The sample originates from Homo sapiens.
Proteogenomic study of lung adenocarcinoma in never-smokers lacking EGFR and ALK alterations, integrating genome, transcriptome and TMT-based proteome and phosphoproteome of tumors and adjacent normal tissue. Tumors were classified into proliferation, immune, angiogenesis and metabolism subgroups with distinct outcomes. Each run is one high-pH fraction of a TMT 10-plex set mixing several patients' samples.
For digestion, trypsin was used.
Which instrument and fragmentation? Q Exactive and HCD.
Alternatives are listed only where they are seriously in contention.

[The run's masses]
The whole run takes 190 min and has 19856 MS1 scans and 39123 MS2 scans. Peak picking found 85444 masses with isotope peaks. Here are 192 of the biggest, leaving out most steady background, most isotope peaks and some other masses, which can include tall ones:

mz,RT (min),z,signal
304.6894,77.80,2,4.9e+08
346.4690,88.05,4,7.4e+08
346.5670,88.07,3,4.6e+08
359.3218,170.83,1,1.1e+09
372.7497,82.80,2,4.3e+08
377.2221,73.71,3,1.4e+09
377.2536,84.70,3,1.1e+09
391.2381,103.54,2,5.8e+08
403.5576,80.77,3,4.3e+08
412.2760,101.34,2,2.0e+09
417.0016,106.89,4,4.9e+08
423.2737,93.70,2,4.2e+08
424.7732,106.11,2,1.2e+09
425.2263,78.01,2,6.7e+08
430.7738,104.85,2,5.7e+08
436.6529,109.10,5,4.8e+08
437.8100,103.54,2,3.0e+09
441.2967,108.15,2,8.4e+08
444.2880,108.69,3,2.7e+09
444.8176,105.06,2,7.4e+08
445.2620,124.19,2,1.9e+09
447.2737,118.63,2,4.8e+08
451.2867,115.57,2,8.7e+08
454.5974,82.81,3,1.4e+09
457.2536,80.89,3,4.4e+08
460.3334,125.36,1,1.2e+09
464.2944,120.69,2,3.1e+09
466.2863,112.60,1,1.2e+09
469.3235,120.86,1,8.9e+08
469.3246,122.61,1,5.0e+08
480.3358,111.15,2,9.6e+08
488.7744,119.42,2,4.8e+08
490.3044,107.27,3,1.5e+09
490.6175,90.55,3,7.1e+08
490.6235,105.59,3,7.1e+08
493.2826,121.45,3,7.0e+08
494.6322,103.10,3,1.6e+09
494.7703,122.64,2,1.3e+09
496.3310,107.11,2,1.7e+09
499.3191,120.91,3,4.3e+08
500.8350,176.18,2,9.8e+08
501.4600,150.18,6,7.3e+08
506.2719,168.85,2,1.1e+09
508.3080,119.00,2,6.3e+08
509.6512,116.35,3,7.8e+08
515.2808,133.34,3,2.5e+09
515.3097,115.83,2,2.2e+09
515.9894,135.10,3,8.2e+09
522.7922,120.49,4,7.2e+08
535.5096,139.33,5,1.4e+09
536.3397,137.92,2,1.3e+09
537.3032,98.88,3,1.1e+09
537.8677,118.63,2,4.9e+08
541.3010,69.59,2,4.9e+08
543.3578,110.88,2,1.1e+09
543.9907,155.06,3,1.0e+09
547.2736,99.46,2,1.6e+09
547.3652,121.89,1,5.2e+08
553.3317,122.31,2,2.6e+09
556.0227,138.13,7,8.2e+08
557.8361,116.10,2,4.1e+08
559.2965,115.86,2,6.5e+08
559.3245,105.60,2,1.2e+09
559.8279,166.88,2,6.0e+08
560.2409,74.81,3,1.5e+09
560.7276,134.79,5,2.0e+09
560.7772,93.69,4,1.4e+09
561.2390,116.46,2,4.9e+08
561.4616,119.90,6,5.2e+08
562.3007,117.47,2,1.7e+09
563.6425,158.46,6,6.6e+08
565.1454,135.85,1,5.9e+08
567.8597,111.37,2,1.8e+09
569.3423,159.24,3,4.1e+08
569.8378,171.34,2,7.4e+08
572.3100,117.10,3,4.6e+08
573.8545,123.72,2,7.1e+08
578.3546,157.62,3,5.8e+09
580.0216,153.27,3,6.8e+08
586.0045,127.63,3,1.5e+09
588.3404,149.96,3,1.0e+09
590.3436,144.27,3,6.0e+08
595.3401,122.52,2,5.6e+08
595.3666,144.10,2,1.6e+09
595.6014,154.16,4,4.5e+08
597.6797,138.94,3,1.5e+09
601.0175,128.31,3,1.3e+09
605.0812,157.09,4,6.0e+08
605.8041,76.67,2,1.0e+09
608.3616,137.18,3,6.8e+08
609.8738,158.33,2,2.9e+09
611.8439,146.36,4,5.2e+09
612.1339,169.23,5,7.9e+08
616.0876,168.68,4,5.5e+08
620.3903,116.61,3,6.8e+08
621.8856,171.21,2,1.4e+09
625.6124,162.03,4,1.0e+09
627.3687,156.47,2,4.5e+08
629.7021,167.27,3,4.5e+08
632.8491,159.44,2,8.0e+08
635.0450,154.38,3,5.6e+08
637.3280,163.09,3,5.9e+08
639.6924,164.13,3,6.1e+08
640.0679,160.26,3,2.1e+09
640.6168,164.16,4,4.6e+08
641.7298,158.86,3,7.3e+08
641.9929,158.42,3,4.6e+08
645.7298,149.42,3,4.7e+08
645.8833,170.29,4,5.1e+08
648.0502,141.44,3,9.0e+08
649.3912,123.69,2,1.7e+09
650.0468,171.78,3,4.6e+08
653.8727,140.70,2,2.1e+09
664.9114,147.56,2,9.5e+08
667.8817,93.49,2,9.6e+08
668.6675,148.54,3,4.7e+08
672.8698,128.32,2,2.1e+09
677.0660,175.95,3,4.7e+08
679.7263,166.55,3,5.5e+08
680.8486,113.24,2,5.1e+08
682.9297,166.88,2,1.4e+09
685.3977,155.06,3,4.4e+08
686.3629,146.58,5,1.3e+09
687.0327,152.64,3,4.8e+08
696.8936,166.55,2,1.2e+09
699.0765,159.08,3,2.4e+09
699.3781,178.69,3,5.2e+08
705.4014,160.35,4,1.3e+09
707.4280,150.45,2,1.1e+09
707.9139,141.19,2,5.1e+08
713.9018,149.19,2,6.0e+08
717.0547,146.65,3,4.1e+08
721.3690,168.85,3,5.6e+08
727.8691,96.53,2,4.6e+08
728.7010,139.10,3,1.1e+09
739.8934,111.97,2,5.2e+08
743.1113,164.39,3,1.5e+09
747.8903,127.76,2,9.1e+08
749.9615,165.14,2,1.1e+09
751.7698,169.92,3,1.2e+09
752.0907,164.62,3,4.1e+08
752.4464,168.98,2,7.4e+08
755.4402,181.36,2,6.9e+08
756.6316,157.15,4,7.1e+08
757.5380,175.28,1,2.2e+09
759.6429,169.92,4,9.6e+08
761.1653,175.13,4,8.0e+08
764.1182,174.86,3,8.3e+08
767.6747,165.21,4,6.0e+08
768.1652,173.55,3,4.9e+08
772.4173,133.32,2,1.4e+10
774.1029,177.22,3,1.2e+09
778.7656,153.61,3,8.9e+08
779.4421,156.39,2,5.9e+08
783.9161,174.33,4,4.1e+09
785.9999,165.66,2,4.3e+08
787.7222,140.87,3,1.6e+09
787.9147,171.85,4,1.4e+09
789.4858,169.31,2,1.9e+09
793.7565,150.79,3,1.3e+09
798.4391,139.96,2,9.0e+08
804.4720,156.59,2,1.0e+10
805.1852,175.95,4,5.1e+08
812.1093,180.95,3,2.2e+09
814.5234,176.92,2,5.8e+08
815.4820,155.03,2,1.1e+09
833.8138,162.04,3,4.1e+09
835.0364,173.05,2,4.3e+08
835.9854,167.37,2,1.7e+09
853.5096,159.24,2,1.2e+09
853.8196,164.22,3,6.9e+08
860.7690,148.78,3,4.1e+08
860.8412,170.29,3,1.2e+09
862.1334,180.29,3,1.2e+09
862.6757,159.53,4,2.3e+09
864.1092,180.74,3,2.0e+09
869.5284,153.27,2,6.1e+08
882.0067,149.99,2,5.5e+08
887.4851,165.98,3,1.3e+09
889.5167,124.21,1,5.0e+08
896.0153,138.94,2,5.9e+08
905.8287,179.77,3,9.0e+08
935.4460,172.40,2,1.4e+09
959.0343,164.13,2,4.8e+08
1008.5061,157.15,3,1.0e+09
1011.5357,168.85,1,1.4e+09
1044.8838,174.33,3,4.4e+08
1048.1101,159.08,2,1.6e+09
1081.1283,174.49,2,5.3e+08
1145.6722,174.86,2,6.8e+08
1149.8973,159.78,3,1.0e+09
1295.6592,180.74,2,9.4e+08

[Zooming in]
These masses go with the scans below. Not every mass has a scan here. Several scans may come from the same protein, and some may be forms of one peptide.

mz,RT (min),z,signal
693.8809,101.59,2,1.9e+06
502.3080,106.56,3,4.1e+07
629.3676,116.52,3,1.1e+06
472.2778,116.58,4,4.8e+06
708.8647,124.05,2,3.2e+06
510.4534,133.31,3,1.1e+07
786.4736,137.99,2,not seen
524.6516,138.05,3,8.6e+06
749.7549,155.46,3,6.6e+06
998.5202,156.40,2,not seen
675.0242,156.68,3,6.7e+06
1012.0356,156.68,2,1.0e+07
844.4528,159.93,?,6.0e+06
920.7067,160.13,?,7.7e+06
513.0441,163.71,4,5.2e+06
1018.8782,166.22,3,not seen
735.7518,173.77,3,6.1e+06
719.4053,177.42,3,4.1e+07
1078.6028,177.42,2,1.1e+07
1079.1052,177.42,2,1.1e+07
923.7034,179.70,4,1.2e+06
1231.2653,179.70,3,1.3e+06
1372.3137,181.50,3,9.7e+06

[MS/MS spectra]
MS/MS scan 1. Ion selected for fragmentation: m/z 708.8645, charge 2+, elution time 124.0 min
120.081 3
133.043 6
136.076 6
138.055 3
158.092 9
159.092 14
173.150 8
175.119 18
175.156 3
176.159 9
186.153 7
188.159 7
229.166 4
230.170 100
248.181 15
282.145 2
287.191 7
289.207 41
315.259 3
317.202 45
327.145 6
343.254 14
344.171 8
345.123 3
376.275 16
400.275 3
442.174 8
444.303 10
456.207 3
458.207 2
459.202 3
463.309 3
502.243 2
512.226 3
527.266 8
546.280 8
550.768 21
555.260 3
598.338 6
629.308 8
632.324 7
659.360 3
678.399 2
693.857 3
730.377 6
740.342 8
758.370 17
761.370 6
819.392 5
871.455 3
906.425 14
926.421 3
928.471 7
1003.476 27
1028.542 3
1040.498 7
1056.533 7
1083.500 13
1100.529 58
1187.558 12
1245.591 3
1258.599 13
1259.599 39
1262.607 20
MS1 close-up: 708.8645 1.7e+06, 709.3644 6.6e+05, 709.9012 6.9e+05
Candidates: {"[TMT6plex]-SPPSC[Carbamidomethyl]IGQWR": "99%"}
From: UMP-CMP kinase 2, mitochondrial (CMPK2, Q5EBM0)
Explained peaks:
- immonium C(cam), 133.043
- y1-NH3, 158.092
- immonium W, 159.092
- y1, 175.119
- intact tag, 230.170
- internal PPS, 282.145
- a1, 289.207
- b1, 317.202
- y2-NH3, 344.171
- internal PSC[Carbamidomethyl], 345.123
- internal PPSC[Carbamidomethyl], 442.174
- internal PSC[Carbamidomethyl]I, 458.207
- internal C[Carbamidomethyl]IGQ, 459.202
- y8(2+), 502.243
- y4, 546.280
- y9(2+), 550.768
- internal PPSC[Carbamidomethyl]I, 555.260
- b4, 598.338
- y5, 659.360
- a5, 730.377
- b5, 758.370
- y6, 819.392
- b6, 871.455
- y7, 906.425
- b7, 928.471
- y8, 1003.476
- a8, 1028.542
- b8, 1056.533
- y9-NH3, 1083.500
- y9, 1100.529

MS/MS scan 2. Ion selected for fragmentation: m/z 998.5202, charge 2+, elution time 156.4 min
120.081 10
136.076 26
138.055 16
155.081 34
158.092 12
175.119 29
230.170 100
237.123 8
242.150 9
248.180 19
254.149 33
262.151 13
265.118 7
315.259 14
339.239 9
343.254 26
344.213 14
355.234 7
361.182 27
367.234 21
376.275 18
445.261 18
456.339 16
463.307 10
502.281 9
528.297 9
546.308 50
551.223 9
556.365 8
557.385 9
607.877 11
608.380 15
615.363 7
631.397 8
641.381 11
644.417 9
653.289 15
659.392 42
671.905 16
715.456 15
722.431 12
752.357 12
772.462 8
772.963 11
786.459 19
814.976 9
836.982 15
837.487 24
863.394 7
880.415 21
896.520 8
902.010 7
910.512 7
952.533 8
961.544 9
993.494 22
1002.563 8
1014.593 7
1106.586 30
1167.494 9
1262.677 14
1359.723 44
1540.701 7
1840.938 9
Candidates: {"[TMT6plex]-LLTSAIGETVTEC[Carbamidomethyl]ESR at M+1": "99%"}
From: Nesprin-1 (SYNE1, Q8NF91)
Explained peaks:
- y1-NH3, 158.092
- y1, 175.119
- intact tag, 230.170
- y2, 262.151
- a1, 315.259
- b1, 343.254
- b2, 456.339
- y4, 551.223
- b3, 557.385
- b4, 644.417
- b5, 715.456
- b8, 1014.593
- y10, 1167.494

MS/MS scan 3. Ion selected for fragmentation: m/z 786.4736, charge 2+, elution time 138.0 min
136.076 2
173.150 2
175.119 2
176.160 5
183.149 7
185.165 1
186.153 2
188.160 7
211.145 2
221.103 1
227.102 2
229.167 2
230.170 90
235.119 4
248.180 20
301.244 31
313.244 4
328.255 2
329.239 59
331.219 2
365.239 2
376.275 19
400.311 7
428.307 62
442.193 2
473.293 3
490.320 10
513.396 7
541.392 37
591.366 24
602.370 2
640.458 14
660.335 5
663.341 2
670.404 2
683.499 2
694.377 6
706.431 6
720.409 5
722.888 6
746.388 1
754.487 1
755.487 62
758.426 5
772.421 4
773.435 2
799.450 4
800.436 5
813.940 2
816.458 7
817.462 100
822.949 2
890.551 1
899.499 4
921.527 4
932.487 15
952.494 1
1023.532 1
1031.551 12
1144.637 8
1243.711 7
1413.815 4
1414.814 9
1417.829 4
Candidates: {"[TMT6plex]-VVIVDPETNK[TMT6plex]": "99%"}
From: Desmoplakin (DSP, P15924)
Explained peaks:
- internal PE, 227.102
- intact tag, 230.170
- a1, 301.244
- b1, 329.239
- y1, 376.275
- a2, 400.311
- b2, 428.307
- internal PETN, 442.193
- y2-NH3, 473.293
- y2, 490.320
- a3, 513.396
- b3, 541.392
- y3, 591.366
- b4, 640.458
- y4, 720.409
- b5, 755.487
- y5-H2O, 799.450
- y5-NH3, 800.436
- y5, 817.462
- y6, 932.487
- y7, 1031.551
- y8, 1144.637
- y9, 1243.711

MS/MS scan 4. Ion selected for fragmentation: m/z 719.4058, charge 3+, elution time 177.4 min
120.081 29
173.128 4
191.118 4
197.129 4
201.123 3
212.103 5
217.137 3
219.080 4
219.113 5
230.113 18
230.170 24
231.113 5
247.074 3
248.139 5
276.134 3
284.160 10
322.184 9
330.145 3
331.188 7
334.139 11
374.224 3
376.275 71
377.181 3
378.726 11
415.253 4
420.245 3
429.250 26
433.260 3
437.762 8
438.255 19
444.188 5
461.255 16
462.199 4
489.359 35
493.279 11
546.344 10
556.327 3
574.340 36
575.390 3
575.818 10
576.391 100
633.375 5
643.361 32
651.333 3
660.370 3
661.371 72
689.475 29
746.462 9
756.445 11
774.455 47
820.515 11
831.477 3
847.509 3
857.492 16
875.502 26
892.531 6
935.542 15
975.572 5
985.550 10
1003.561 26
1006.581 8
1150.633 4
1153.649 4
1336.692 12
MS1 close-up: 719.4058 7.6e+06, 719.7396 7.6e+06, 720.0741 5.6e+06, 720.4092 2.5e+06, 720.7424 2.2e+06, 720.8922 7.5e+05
Candidates: {"[TMT6plex]-SGSLSLTQFADMISLK[TMT6plex]": "99%"}
From: Desmoplakin (DSP, P15924)
Explained peaks:
- immonium F, 120.081
- internal SL-CO, 173.128
- internal FA-CO, 191.118
- internal SL, 201.123
- internal TQ-H2O, 212.103
- internal DM-CO, 219.080
- internal FA, 219.113
- internal TQ, 230.113
- intact tag, 230.170
- internal DM, 247.074
- internal QF-CO, 248.139
- internal QF, 276.134
- internal FAD, 334.139
- b2, 374.224
- y1, 376.275
- internal TQF, 377.181
- internal LSLT, 415.253
- a3, 433.260
- b3, 461.255
- internal QFAD, 462.199
- y2, 489.359
- a4, 546.344
- b4-H2O, 556.327
- b4, 574.340
- y3, 576.391
- a5, 633.375
- b5-H2O, 643.361
- b5, 661.371
- y4, 689.475
- a6, 746.462
- b6-H2O, 756.445
- b6, 774.455
- y5, 820.515
- a7, 847.509
- b7-H2O, 857.492
- b7, 875.502
- y6, 935.542
- a8, 975.572
- b8-H2O, 985.550
- b8, 1003.561
- y7, 1006.581
- b9, 1150.633
- y8, 1153.649
- b11, 1336.692

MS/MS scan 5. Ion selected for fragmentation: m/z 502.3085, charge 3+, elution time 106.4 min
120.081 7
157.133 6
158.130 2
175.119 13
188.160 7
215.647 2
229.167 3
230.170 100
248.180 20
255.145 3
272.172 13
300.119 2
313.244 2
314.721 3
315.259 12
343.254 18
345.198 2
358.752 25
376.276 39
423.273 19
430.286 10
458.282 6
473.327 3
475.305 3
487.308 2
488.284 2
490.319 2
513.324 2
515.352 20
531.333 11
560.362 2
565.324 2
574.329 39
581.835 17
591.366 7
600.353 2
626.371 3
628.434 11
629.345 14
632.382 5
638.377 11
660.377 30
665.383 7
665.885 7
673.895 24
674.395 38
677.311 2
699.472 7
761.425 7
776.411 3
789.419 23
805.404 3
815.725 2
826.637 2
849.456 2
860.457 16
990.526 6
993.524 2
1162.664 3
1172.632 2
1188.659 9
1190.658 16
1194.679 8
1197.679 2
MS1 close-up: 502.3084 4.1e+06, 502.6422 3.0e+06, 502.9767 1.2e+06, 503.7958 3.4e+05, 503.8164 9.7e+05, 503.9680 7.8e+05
Candidates: {"[TMT6plex]-ISTEEAIRK[TMT6plex]": "99%"}
From: Desmoplakin (DSP, P15924)
Explained peaks:
- intact tag, 230.170
- y3-NH3(2+), 314.721
- a1, 315.259
- b1, 343.254
- y4(2+), 358.752
- y1, 376.276
- y5(2+), 423.273
- b2, 430.286
- b3-H2O, 513.324
- y2-NH3, 515.352
- b3, 531.333
- b8(2+), 565.324
- y8(2+), 581.835
- y3-NH3, 628.434
- a4, 632.382
- b4, 660.377
- y4-NH3, 699.472
- a5, 761.425
- b5, 789.419
- b6, 860.457
- y8, 1162.664

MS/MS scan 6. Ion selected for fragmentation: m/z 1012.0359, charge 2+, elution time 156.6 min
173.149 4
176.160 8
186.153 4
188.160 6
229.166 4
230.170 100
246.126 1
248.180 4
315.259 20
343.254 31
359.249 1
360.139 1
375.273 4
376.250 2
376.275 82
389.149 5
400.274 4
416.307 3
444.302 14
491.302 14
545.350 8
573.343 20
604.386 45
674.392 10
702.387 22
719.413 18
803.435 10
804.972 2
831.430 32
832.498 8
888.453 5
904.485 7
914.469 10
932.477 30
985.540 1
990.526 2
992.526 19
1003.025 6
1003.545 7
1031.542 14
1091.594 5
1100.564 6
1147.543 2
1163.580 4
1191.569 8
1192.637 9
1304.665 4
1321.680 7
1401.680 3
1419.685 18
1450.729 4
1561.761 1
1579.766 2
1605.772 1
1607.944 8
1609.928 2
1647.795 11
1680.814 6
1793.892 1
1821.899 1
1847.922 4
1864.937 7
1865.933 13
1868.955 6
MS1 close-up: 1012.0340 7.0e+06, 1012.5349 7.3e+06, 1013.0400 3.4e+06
Candidates: {"[TMT6plex]-LTEEETVC[Carbamidomethyl]LDLDK[TMT6plex]": "99%"}
From: Desmoplakin (DSP, P15924)
Explained peaks:
- intact tag, 230.170
- a1, 315.259
- b1, 343.254
- y1-NH3, 359.249
- internal TEE, 360.139
- y1, 376.275
- internal C[Carbamidomethyl]LD, 389.149
- a2, 416.307
- b2, 444.302
- y2, 491.302
- a3, 545.350
- b3, 573.343
- y3, 604.386
- a4, 674.392
- b4, 702.387
- y4, 719.413
- a5, 803.435
- b5, 831.430
- y5, 832.498
- a6, 904.485
- b6-H2O, 914.469
- b6, 932.477
- y6, 992.526
- prec-H2O(2+), 1003.025
- a7, 1003.545
- b7, 1031.542
- y7, 1091.594
- a8, 1163.580
- b8, 1191.569
- y8, 1192.637
- b9, 1304.665
- y9, 1321.680
- b10-H2O, 1401.680
- b10, 1419.685
- y10, 1450.729
- y11-H2O, 1561.761
- y11, 1579.766
- b12, 1647.795
- y12, 1680.814

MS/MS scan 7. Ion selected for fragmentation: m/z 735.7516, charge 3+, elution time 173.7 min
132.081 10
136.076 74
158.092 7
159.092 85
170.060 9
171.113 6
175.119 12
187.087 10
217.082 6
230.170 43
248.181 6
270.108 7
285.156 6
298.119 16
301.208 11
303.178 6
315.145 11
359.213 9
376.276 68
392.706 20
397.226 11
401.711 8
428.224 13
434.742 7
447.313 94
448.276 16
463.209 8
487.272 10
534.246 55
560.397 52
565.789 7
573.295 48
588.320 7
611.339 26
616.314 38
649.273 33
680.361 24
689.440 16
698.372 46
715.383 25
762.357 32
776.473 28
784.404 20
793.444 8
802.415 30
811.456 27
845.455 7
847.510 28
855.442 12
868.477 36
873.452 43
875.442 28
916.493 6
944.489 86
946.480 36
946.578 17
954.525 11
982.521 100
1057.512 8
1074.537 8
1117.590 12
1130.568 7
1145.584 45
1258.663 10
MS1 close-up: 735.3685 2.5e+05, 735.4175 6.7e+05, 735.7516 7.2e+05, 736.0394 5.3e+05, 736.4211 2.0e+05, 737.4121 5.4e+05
Candidates: {"[TMT6plex]-AFYSLGNYIVASEIAK[TMT6plex] at M+1": "99%"}
From: UMP-CMP kinase 2, mitochondrial (CMPK2, Q5EBM0)
Explained peaks:
- immonium Y, 136.076
- internal LG, 171.113
- internal SE, 217.082
- intact tag, 230.170
- internal LGN, 285.156
- b1, 301.208
- y1, 376.276
- y2, 447.313
- b2, 448.276
- y3, 560.397
- b3, 611.339
- b4-H2O, 680.361
- y4, 689.440
- b4, 698.372
- y5, 776.473
- b5-H2O, 793.444
- b5, 811.456
- y6, 847.510
- b6, 868.477
- y7, 946.578
- a7, 954.525
- b7, 982.521
- a8, 1117.590
- b8, 1145.584
- b9, 1258.663

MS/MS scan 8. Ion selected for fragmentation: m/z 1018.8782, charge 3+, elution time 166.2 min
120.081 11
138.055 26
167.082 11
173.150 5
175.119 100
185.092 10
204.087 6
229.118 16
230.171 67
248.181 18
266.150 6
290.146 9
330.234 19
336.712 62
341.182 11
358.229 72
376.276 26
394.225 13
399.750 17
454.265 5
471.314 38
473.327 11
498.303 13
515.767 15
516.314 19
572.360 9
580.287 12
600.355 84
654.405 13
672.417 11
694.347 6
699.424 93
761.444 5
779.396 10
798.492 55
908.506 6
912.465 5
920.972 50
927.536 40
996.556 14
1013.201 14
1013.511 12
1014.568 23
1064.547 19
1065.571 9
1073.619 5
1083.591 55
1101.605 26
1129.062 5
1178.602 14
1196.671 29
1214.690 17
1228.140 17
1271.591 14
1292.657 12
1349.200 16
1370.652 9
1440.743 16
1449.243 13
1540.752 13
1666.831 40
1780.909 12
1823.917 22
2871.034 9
Candidates: {"[TMT6plex]-QLEVVESSIPSVGLVEENEDRLIDR": "99%"}
From: Nesprin-1 (SYNE1, Q8NF91)
Explained peaks:
- internal PS-H2O, 167.082
- y1, 175.119
- internal PS, 185.092
- internal EV, 229.118
- intact tag, 230.171
- y2, 290.146
- a1, 330.234
- y5(2+), 336.712
- internal PSVG, 341.182
- b1, 358.229
- y6(2+), 394.225
- internal PSVGL, 454.265
- b2, 471.314
- y4-H2O, 498.303
- y8(2+), 515.767
- y4, 516.314
- a3, 572.360
- y9(2+), 580.287
- b3, 600.355
- y5-H2O, 654.405
- y5, 672.417
- y11(2+), 694.347
- b4, 699.424
- y13(2+), 779.396
- b5, 798.492
- y16-NH3(2+), 912.465
- y16(2+), 920.972
- b6, 927.536
- b7-H2O, 996.556
- prec-NH3(3+), 1013.201
- b7, 1014.568
- y19(2+), 1064.547
- b8-H2O, 1083.591
- b8, 1101.605
- y20(2+), 1129.062
- y21(2+), 1178.602
- b9-H2O, 1196.671
- b9, 1214.690
- y22(2+), 1228.140
- y10-NH3, 1271.591
- y23(2+), 1292.657
- y24(2+), 1349.200
- y11-NH3, 1370.652
- b24(2+), 1440.743
- y13-NH3, 1540.752
- y16-NH3, 1823.917

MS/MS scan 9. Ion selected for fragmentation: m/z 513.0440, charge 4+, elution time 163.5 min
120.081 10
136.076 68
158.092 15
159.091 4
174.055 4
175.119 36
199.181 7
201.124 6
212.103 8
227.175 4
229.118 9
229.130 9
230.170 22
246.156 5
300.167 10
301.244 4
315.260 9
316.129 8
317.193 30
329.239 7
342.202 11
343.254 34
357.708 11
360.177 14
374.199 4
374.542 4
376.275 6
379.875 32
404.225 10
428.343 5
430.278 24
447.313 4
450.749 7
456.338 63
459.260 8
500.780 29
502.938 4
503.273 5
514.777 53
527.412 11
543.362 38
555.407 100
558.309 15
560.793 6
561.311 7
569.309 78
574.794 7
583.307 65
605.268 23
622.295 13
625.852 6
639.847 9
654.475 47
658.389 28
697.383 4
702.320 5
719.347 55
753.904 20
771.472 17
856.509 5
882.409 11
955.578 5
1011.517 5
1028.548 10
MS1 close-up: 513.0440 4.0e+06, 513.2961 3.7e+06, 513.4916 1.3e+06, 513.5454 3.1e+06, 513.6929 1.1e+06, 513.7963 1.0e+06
Candidates: {"[TMT6plex]-VNDRWQHLLDLIAAR": "99%"}
From: Nesprin-1 (SYNE1, Q8NF91)
Explained peaks:
- y1-NH3, 158.092
- immonium W, 159.091
- y1, 175.119
- y2-NH3, 229.130
- intact tag, 230.170
- y2, 246.156
- y3-NH3, 300.167
- a1, 301.244
- y3, 317.193
- b1, 329.239
- internal LLD, 342.202
- b4(2+), 357.708
- y4, 430.278
- b5(2+), 450.749
- b10(3+), 502.938
- b10(3+)+i, 503.273
- b6(2+), 514.777
- y5, 543.362
- b3, 558.309
- b7-NH3(2+), 574.794
- b7(2+), 583.307
- b8(2+), 639.847
- y6, 658.389
- b4-NH3, 697.383
- b10(2+), 753.904
- y7, 771.472
- b6-NH3, 1011.517
- b6, 1028.548

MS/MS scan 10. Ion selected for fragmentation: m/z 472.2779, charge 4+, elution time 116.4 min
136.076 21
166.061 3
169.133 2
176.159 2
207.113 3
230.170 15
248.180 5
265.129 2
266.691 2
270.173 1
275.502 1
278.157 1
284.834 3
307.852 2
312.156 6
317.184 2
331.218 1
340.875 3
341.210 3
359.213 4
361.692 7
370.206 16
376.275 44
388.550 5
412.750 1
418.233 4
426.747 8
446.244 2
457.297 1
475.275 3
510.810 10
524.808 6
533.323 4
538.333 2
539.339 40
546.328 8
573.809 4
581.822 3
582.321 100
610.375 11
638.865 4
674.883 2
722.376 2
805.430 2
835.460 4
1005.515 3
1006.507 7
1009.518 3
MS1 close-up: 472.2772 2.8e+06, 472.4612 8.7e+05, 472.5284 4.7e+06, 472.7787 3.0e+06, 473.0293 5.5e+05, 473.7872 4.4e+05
Candidates: {"[TMT6plex]-ESHRLPVDIAYK[TMT6plex]": "99%"}
From: Desmoplakin (DSP, P15924)
Explained peaks:
- immonium Y, 136.076
- intact tag, 230.170
- y2(2+), 270.173
- b5(3+), 284.834
- internal PVD, 312.156
- b6(3+), 317.184
- a1, 331.218
- b1, 359.213
- b4-NH3(2+), 361.692
- b4(2+), 370.206
- y1, 376.275
- b8(3+), 388.550
- b5-NH3(2+), 418.233
- b5(2+), 426.747
- b2, 446.244
- b6(2+), 475.275
- b7(2+), 524.808
- y2, 539.339
- b8-NH3(2+), 573.809
- b8(2+), 582.321
- y3, 610.375
- b9(2+), 638.865
- b4-NH3, 722.376
- b5-NH3, 835.460

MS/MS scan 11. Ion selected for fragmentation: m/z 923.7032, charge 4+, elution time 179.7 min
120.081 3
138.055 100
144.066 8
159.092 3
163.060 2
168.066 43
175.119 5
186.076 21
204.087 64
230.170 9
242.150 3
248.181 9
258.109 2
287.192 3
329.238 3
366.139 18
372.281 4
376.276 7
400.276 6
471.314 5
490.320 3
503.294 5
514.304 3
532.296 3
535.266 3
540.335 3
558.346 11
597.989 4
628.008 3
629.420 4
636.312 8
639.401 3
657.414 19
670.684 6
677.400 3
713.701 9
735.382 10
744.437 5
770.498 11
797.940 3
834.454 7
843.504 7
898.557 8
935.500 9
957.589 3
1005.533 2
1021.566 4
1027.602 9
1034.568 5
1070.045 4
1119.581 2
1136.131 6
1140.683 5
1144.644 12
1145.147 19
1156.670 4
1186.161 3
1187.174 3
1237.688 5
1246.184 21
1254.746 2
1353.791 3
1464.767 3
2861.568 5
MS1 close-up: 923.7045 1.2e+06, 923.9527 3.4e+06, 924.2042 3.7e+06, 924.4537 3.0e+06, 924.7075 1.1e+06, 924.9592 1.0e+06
Candidates: {"[TMT6plex]-GIASVLQELNVTVVTSLC[Carbamidomethyl]R, glycosylated (about 1404 Da of glycan, composition uncertain)": "90%"}
From: Neutrophil elastase (ELANE, P08246)
Explained peaks:
- oxonium HexNAc fragment, 138.055
- oxonium HexNAc fragment, 144.066
- oxonium HexNAc-2H2O, 168.066
- y1, 175.119
- oxonium HexNAc-H2O, 186.076
- oxonium HexNAc, 204.087
- intact tag, 230.170
- internal LQ, 242.150
- internal QE, 258.109
- b1, 287.192
- oxonium HexHexNAc, 366.139
- a2, 372.281
- b2, 400.276
- b3, 471.314
- y4, 535.266
- b4-H2O, 540.335
- b4, 558.346
- a5, 629.420
- y5, 636.312
- b5-H2O, 639.401
- b5, 657.414
- y6, 735.382
- b6, 770.498
- y7, 834.454
- b7, 898.557
- y8, 935.500
- b8, 1027.602
- y9, 1034.568
- b9, 1140.683
- Y0(2+), 1144.644
- Y0(2+)+i, 1145.147
- Y1(2+), 1246.184
- b11, 1353.791

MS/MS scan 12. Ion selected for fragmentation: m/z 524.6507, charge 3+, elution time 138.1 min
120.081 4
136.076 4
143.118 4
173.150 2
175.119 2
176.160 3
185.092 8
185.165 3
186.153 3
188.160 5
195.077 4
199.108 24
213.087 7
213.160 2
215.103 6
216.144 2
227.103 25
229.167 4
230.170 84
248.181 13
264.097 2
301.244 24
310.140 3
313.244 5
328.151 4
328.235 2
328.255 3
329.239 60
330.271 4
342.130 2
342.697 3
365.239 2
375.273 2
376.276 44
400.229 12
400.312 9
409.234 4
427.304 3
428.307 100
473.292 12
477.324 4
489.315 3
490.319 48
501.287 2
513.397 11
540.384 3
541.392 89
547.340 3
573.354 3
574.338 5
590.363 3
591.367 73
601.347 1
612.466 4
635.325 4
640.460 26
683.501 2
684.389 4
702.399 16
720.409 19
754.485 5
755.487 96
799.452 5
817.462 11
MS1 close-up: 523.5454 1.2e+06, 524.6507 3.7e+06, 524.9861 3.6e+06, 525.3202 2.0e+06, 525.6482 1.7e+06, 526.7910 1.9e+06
The same neutral mass as scan 3, at another charge and at about the same time. Shared peaks include that scan's b3, b4, b5, y1, y2, y3, y4 and y5.
Candidates: {"[TMT6plex]-VVIVDPETNK[TMT6plex]": "99%"}
From: Desmoplakin (DSP, P15924)
Explained peaks:
- internal DP-CO, 185.092
- internal VI-CO, 185.165
- internal PE-CO, 199.108
- internal DP, 213.087
- internal VI, 213.160
- internal VD, 215.103
- internal PE, 227.103
- intact tag, 230.170
- a1, 301.244
- internal PET-H2O, 310.140
- internal PET, 328.151
- b1, 329.239
- internal DPE, 342.130
- y1, 376.276
- y5-H2O(2+), 400.229
- a2, 400.312
- y5(2+), 409.234
- b2, 428.307
- y2-NH3, 473.292
- y2, 490.319
- a3, 513.397
- b3, 541.392
- y3-H2O, 573.354
- y3-NH3, 574.338
- y3, 591.367
- a4, 612.466
- b4, 640.460
- y4-H2O, 702.399
- y4, 720.409
- b5, 755.487
- y5-H2O, 799.452
- y5, 817.462

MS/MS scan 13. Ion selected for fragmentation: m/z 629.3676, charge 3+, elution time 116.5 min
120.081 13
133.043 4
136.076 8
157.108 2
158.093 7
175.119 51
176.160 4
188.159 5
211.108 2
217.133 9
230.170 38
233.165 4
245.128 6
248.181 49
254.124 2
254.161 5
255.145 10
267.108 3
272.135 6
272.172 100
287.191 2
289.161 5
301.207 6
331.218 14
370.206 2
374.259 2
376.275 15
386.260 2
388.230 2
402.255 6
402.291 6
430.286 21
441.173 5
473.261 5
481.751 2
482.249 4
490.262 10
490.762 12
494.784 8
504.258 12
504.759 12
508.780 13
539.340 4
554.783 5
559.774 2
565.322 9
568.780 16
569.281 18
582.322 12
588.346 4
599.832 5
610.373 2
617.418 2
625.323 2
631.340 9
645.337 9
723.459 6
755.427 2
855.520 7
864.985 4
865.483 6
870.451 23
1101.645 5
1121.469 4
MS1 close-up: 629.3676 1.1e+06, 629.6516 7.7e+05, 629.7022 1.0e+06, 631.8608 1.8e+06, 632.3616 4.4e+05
The same neutral mass as scan 10, in a different charge state and at about the same time. The peaks in common include scan 10's b4(2+), b8(2+), y1, y2 and y3.
Candidates: {"[TMT6plex]-ESHRLPVDIAYK[TMT6plex]": "90%"}
From: Desmoplakin (DSP, P15924)
Explained peaks:
- immonium Y, 136.076
- intact tag, 230.170
- a1, 331.218
- b4(2+), 370.206
- y1, 376.275
- y2, 539.340
- b8(2+), 582.322
- y3, 610.373
- y4, 723.459

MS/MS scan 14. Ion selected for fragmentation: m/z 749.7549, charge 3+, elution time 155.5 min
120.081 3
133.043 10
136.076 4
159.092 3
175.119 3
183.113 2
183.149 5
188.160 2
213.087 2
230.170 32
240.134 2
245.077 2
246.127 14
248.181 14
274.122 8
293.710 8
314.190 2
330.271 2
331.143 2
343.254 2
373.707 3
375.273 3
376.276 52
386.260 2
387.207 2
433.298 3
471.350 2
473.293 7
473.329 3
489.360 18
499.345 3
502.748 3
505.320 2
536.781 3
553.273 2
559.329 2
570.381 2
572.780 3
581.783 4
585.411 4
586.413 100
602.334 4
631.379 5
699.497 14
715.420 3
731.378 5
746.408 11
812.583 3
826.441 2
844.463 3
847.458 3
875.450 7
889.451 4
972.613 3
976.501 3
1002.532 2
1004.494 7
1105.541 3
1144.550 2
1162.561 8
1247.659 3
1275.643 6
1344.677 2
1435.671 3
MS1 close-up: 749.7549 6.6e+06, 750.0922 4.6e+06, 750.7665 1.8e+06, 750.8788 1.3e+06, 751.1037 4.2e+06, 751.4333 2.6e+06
Candidates: {"C[Carbamidomethyl]IK[TMT6plex]DEETGLC[Carbamidomethyl]LLPLK[TMT6plex]": "99%"}
From: Desmoplakin (DSP, P15924)
Explained peaks:
- a1, 133.043
- intact tag, 230.170
- internal DE, 245.077
- a2, 246.127
- b2, 274.122
- y3(2+), 293.710
- internal GLC[Carbamidomethyl], 331.143
- b4(2+), 373.707
- y1, 376.276
- internal LC[Carbamidomethyl]L, 387.207
- y2-H2O, 471.350
- internal K[TMT6plex]D, 473.293
- y2, 489.360
- b6(2+), 502.748
- b7(2+), 553.273
- b8-H2O(2+), 572.780
- b8(2+), 581.783
- y3, 586.413
- internal K[TMT6plex]DE, 602.334
- b3, 631.379
- y4, 699.497
- internal IK[TMT6plex]DE, 715.420
- internal K[TMT6plex]DEE, 731.378
- b4, 746.408
- y5, 812.583
- a5, 847.458
- b5, 875.450
- y6, 972.613
- a6, 976.501
- b6, 1004.494
- b7, 1105.541
- b8-H2O, 1144.550
- b8, 1162.561
- a9, 1247.659
- b9, 1275.643
- b10, 1435.671

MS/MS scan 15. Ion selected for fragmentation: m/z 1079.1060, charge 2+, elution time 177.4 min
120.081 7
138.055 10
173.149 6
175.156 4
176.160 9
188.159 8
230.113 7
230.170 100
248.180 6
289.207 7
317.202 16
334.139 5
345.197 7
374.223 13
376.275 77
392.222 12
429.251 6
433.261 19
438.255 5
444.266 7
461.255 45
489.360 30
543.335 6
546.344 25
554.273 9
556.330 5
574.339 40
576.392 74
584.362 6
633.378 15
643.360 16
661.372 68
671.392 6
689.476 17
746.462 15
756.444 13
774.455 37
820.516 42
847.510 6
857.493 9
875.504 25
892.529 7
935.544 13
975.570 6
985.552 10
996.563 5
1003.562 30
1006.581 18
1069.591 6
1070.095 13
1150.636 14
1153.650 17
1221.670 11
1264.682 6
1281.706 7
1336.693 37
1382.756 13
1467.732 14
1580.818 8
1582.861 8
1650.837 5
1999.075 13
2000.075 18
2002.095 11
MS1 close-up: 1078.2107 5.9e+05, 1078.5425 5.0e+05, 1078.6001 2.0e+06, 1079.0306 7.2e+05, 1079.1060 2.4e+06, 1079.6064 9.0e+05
Candidates: {"[TMT6plex]-SGSLSLTQFADMISLK[TMT6plex] at M+1": "99%"}
From: Desmoplakin (DSP, P15924)
Explained peaks:
- immonium F, 120.081
- internal TQ, 230.113
- intact tag, 230.170
- a1, 289.207
- b1, 317.202
- internal FAD, 334.139
- b2, 374.223
- y1, 376.275
- a3, 433.261
- b3, 461.255
- y2, 489.360
- a4, 546.344
- b4-H2O, 556.330
- b4, 574.339
- y3, 576.392
- a5, 633.378
- b5-H2O, 643.360
- b5, 661.372
- y4, 689.476
- a6, 746.462
- b6-H2O, 756.444
- b6, 774.455
- y5, 820.516
- a7, 847.510
- b7-H2O, 857.493
- b7, 875.504
- y6, 935.544
- a8, 975.570
- b8-H2O, 985.552
- b8, 1003.562
- y7, 1006.581
- prec-H2O(2+), 1069.591
- prec-NH3(2+), 1070.095
- b9, 1150.636
- y8, 1153.650
- b10, 1221.670
- y9-NH3, 1264.682
- y9, 1281.706
- b11, 1336.693
- y10, 1382.756
- b12, 1467.732
- b13, 1580.818
- y12, 1582.861
- b14-NH3, 1650.837

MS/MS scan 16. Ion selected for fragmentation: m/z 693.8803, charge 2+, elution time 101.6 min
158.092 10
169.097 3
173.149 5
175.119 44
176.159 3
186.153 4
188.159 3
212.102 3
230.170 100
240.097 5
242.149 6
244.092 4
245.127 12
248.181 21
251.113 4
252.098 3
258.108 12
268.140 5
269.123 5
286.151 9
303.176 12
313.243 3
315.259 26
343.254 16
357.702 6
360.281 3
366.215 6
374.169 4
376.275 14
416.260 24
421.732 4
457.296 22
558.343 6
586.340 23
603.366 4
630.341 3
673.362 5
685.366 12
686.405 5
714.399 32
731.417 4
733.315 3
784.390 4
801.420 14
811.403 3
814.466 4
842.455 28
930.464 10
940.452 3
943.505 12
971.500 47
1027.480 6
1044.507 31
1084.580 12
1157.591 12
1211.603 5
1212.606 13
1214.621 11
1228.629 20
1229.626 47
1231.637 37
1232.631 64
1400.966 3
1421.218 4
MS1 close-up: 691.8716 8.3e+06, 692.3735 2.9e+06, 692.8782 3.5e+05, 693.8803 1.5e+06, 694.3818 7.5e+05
Candidates: {"[TMT6plex]-LNEQQELQR": "99%"}
From: Nesprin-1 (SYNE1, Q8NF91)
Explained peaks:
- y1-NH3, 158.092
- y1, 175.119
- intact tag, 230.170
- internal EQ-H2O, 240.097
- internal LQ, 242.149
- internal NE, 244.092
- internal EQ, 258.108
- y2-NH3, 286.151
- y2, 303.176
- a1, 315.259
- b1, 343.254
- y3, 416.260
- b2, 457.296
- a3, 558.343
- b3, 586.340
- y5, 673.362
- prec-NH3(2+), 685.366
- a4, 686.405
- b4, 714.399
- y6-NH3, 784.390
- y6, 801.420
- a5, 814.466
- b5, 842.455
- y7, 930.464
- a6, 943.505
- b6, 971.500
- y8-NH3, 1027.480
- y8, 1044.507
- b7, 1084.580

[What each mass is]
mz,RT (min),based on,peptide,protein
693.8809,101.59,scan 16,[TMT6plex]-LNEQQELQR,SYNE1
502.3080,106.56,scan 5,[TMT6plex]-ISTEEAIRK[TMT6plex],DSP
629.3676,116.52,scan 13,[TMT6plex]-ESHRLPVDIAYK[TMT6plex],DSP
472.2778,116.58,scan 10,[TMT6plex]-ESHRLPVDIAYK[TMT6plex],DSP
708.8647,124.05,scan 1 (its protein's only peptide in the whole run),[TMT6plex]-SPPSC[Carbamidomethyl]IGQWR,CMPK2 (rests on one peptide)
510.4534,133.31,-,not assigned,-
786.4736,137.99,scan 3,[TMT6plex]-VVIVDPETNK[TMT6plex],DSP
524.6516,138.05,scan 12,[TMT6plex]-VVIVDPETNK[TMT6plex],DSP
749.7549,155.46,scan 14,C[Carbamidomethyl]IK[TMT6plex]DEETGLC[Carbamidomethyl]LLPLK[TMT6plex],DSP
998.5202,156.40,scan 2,[TMT6plex]-LLTSAIGETVTEC[Carbamidomethyl]ESR at M+1,SYNE1
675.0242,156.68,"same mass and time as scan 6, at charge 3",[TMT6plex]-LTEEETVC[Carbamidomethyl]LDLDK[TMT6plex],DSP
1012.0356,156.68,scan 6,[TMT6plex]-LTEEETVC[Carbamidomethyl]LDLDK[TMT6plex],DSP
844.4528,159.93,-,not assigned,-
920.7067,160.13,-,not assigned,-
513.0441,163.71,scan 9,[TMT6plex]-VNDRWQHLLDLIAAR,SYNE1
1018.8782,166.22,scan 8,[TMT6plex]-QLEVVESSIPSVGLVEENEDRLIDR,SYNE1
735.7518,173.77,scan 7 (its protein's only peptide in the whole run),[TMT6plex]-AFYSLGNYIVASEIAK[TMT6plex] at M+1,CMPK2 (rests on one peptide)
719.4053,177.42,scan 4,[TMT6plex]-SGSLSLTQFADMISLK[TMT6plex],DSP
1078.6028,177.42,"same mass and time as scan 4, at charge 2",[TMT6plex]-SGSLSLTQFADMISLK[TMT6plex],DSP
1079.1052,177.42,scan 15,[TMT6plex]-SGSLSLTQFADMISLK[TMT6plex] at M+1,DSP
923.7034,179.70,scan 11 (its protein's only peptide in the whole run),"[TMT6plex]-GIASVLQELNVTVVTSLC[Carbamidomethyl]R with an N-glycan of about 1404 Da, composition not settled",ELANE (rests on one peptide)
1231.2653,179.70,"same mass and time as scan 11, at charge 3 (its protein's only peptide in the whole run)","[TMT6plex]-GIASVLQELNVTVVTSLC[Carbamidomethyl]R, glycosylated (about 1404 Da of glycan, composition uncertain)",ELANE (rests on one peptide)
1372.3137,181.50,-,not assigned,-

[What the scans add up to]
- Scans 1 and 7: 2 peptides of UMP-CMP kinase 2, mitochondrial (CMPK2, Q5EBM0). These scans cover residues 283-292 and 305-320 of its 449 residues.
- Scans 2, 8, 9 and 16: 4 peptides of Nesprin-1 (SYNE1, Q8NF91). These scans cover residues 4867-4882, 6704-6728, 7862-7876 and 7926-7934 of its 8797 residues.
- Scans 3, 4, 5, 6, 10, 12, 13, 14 and 15: 6 peptides of Desmoplakin (DSP, P15924). These scans cover residues 791-803, 2382-2393, 2433-2447, 2466-2475, 2549-2564 and 2745-2753 of its 2871 residues.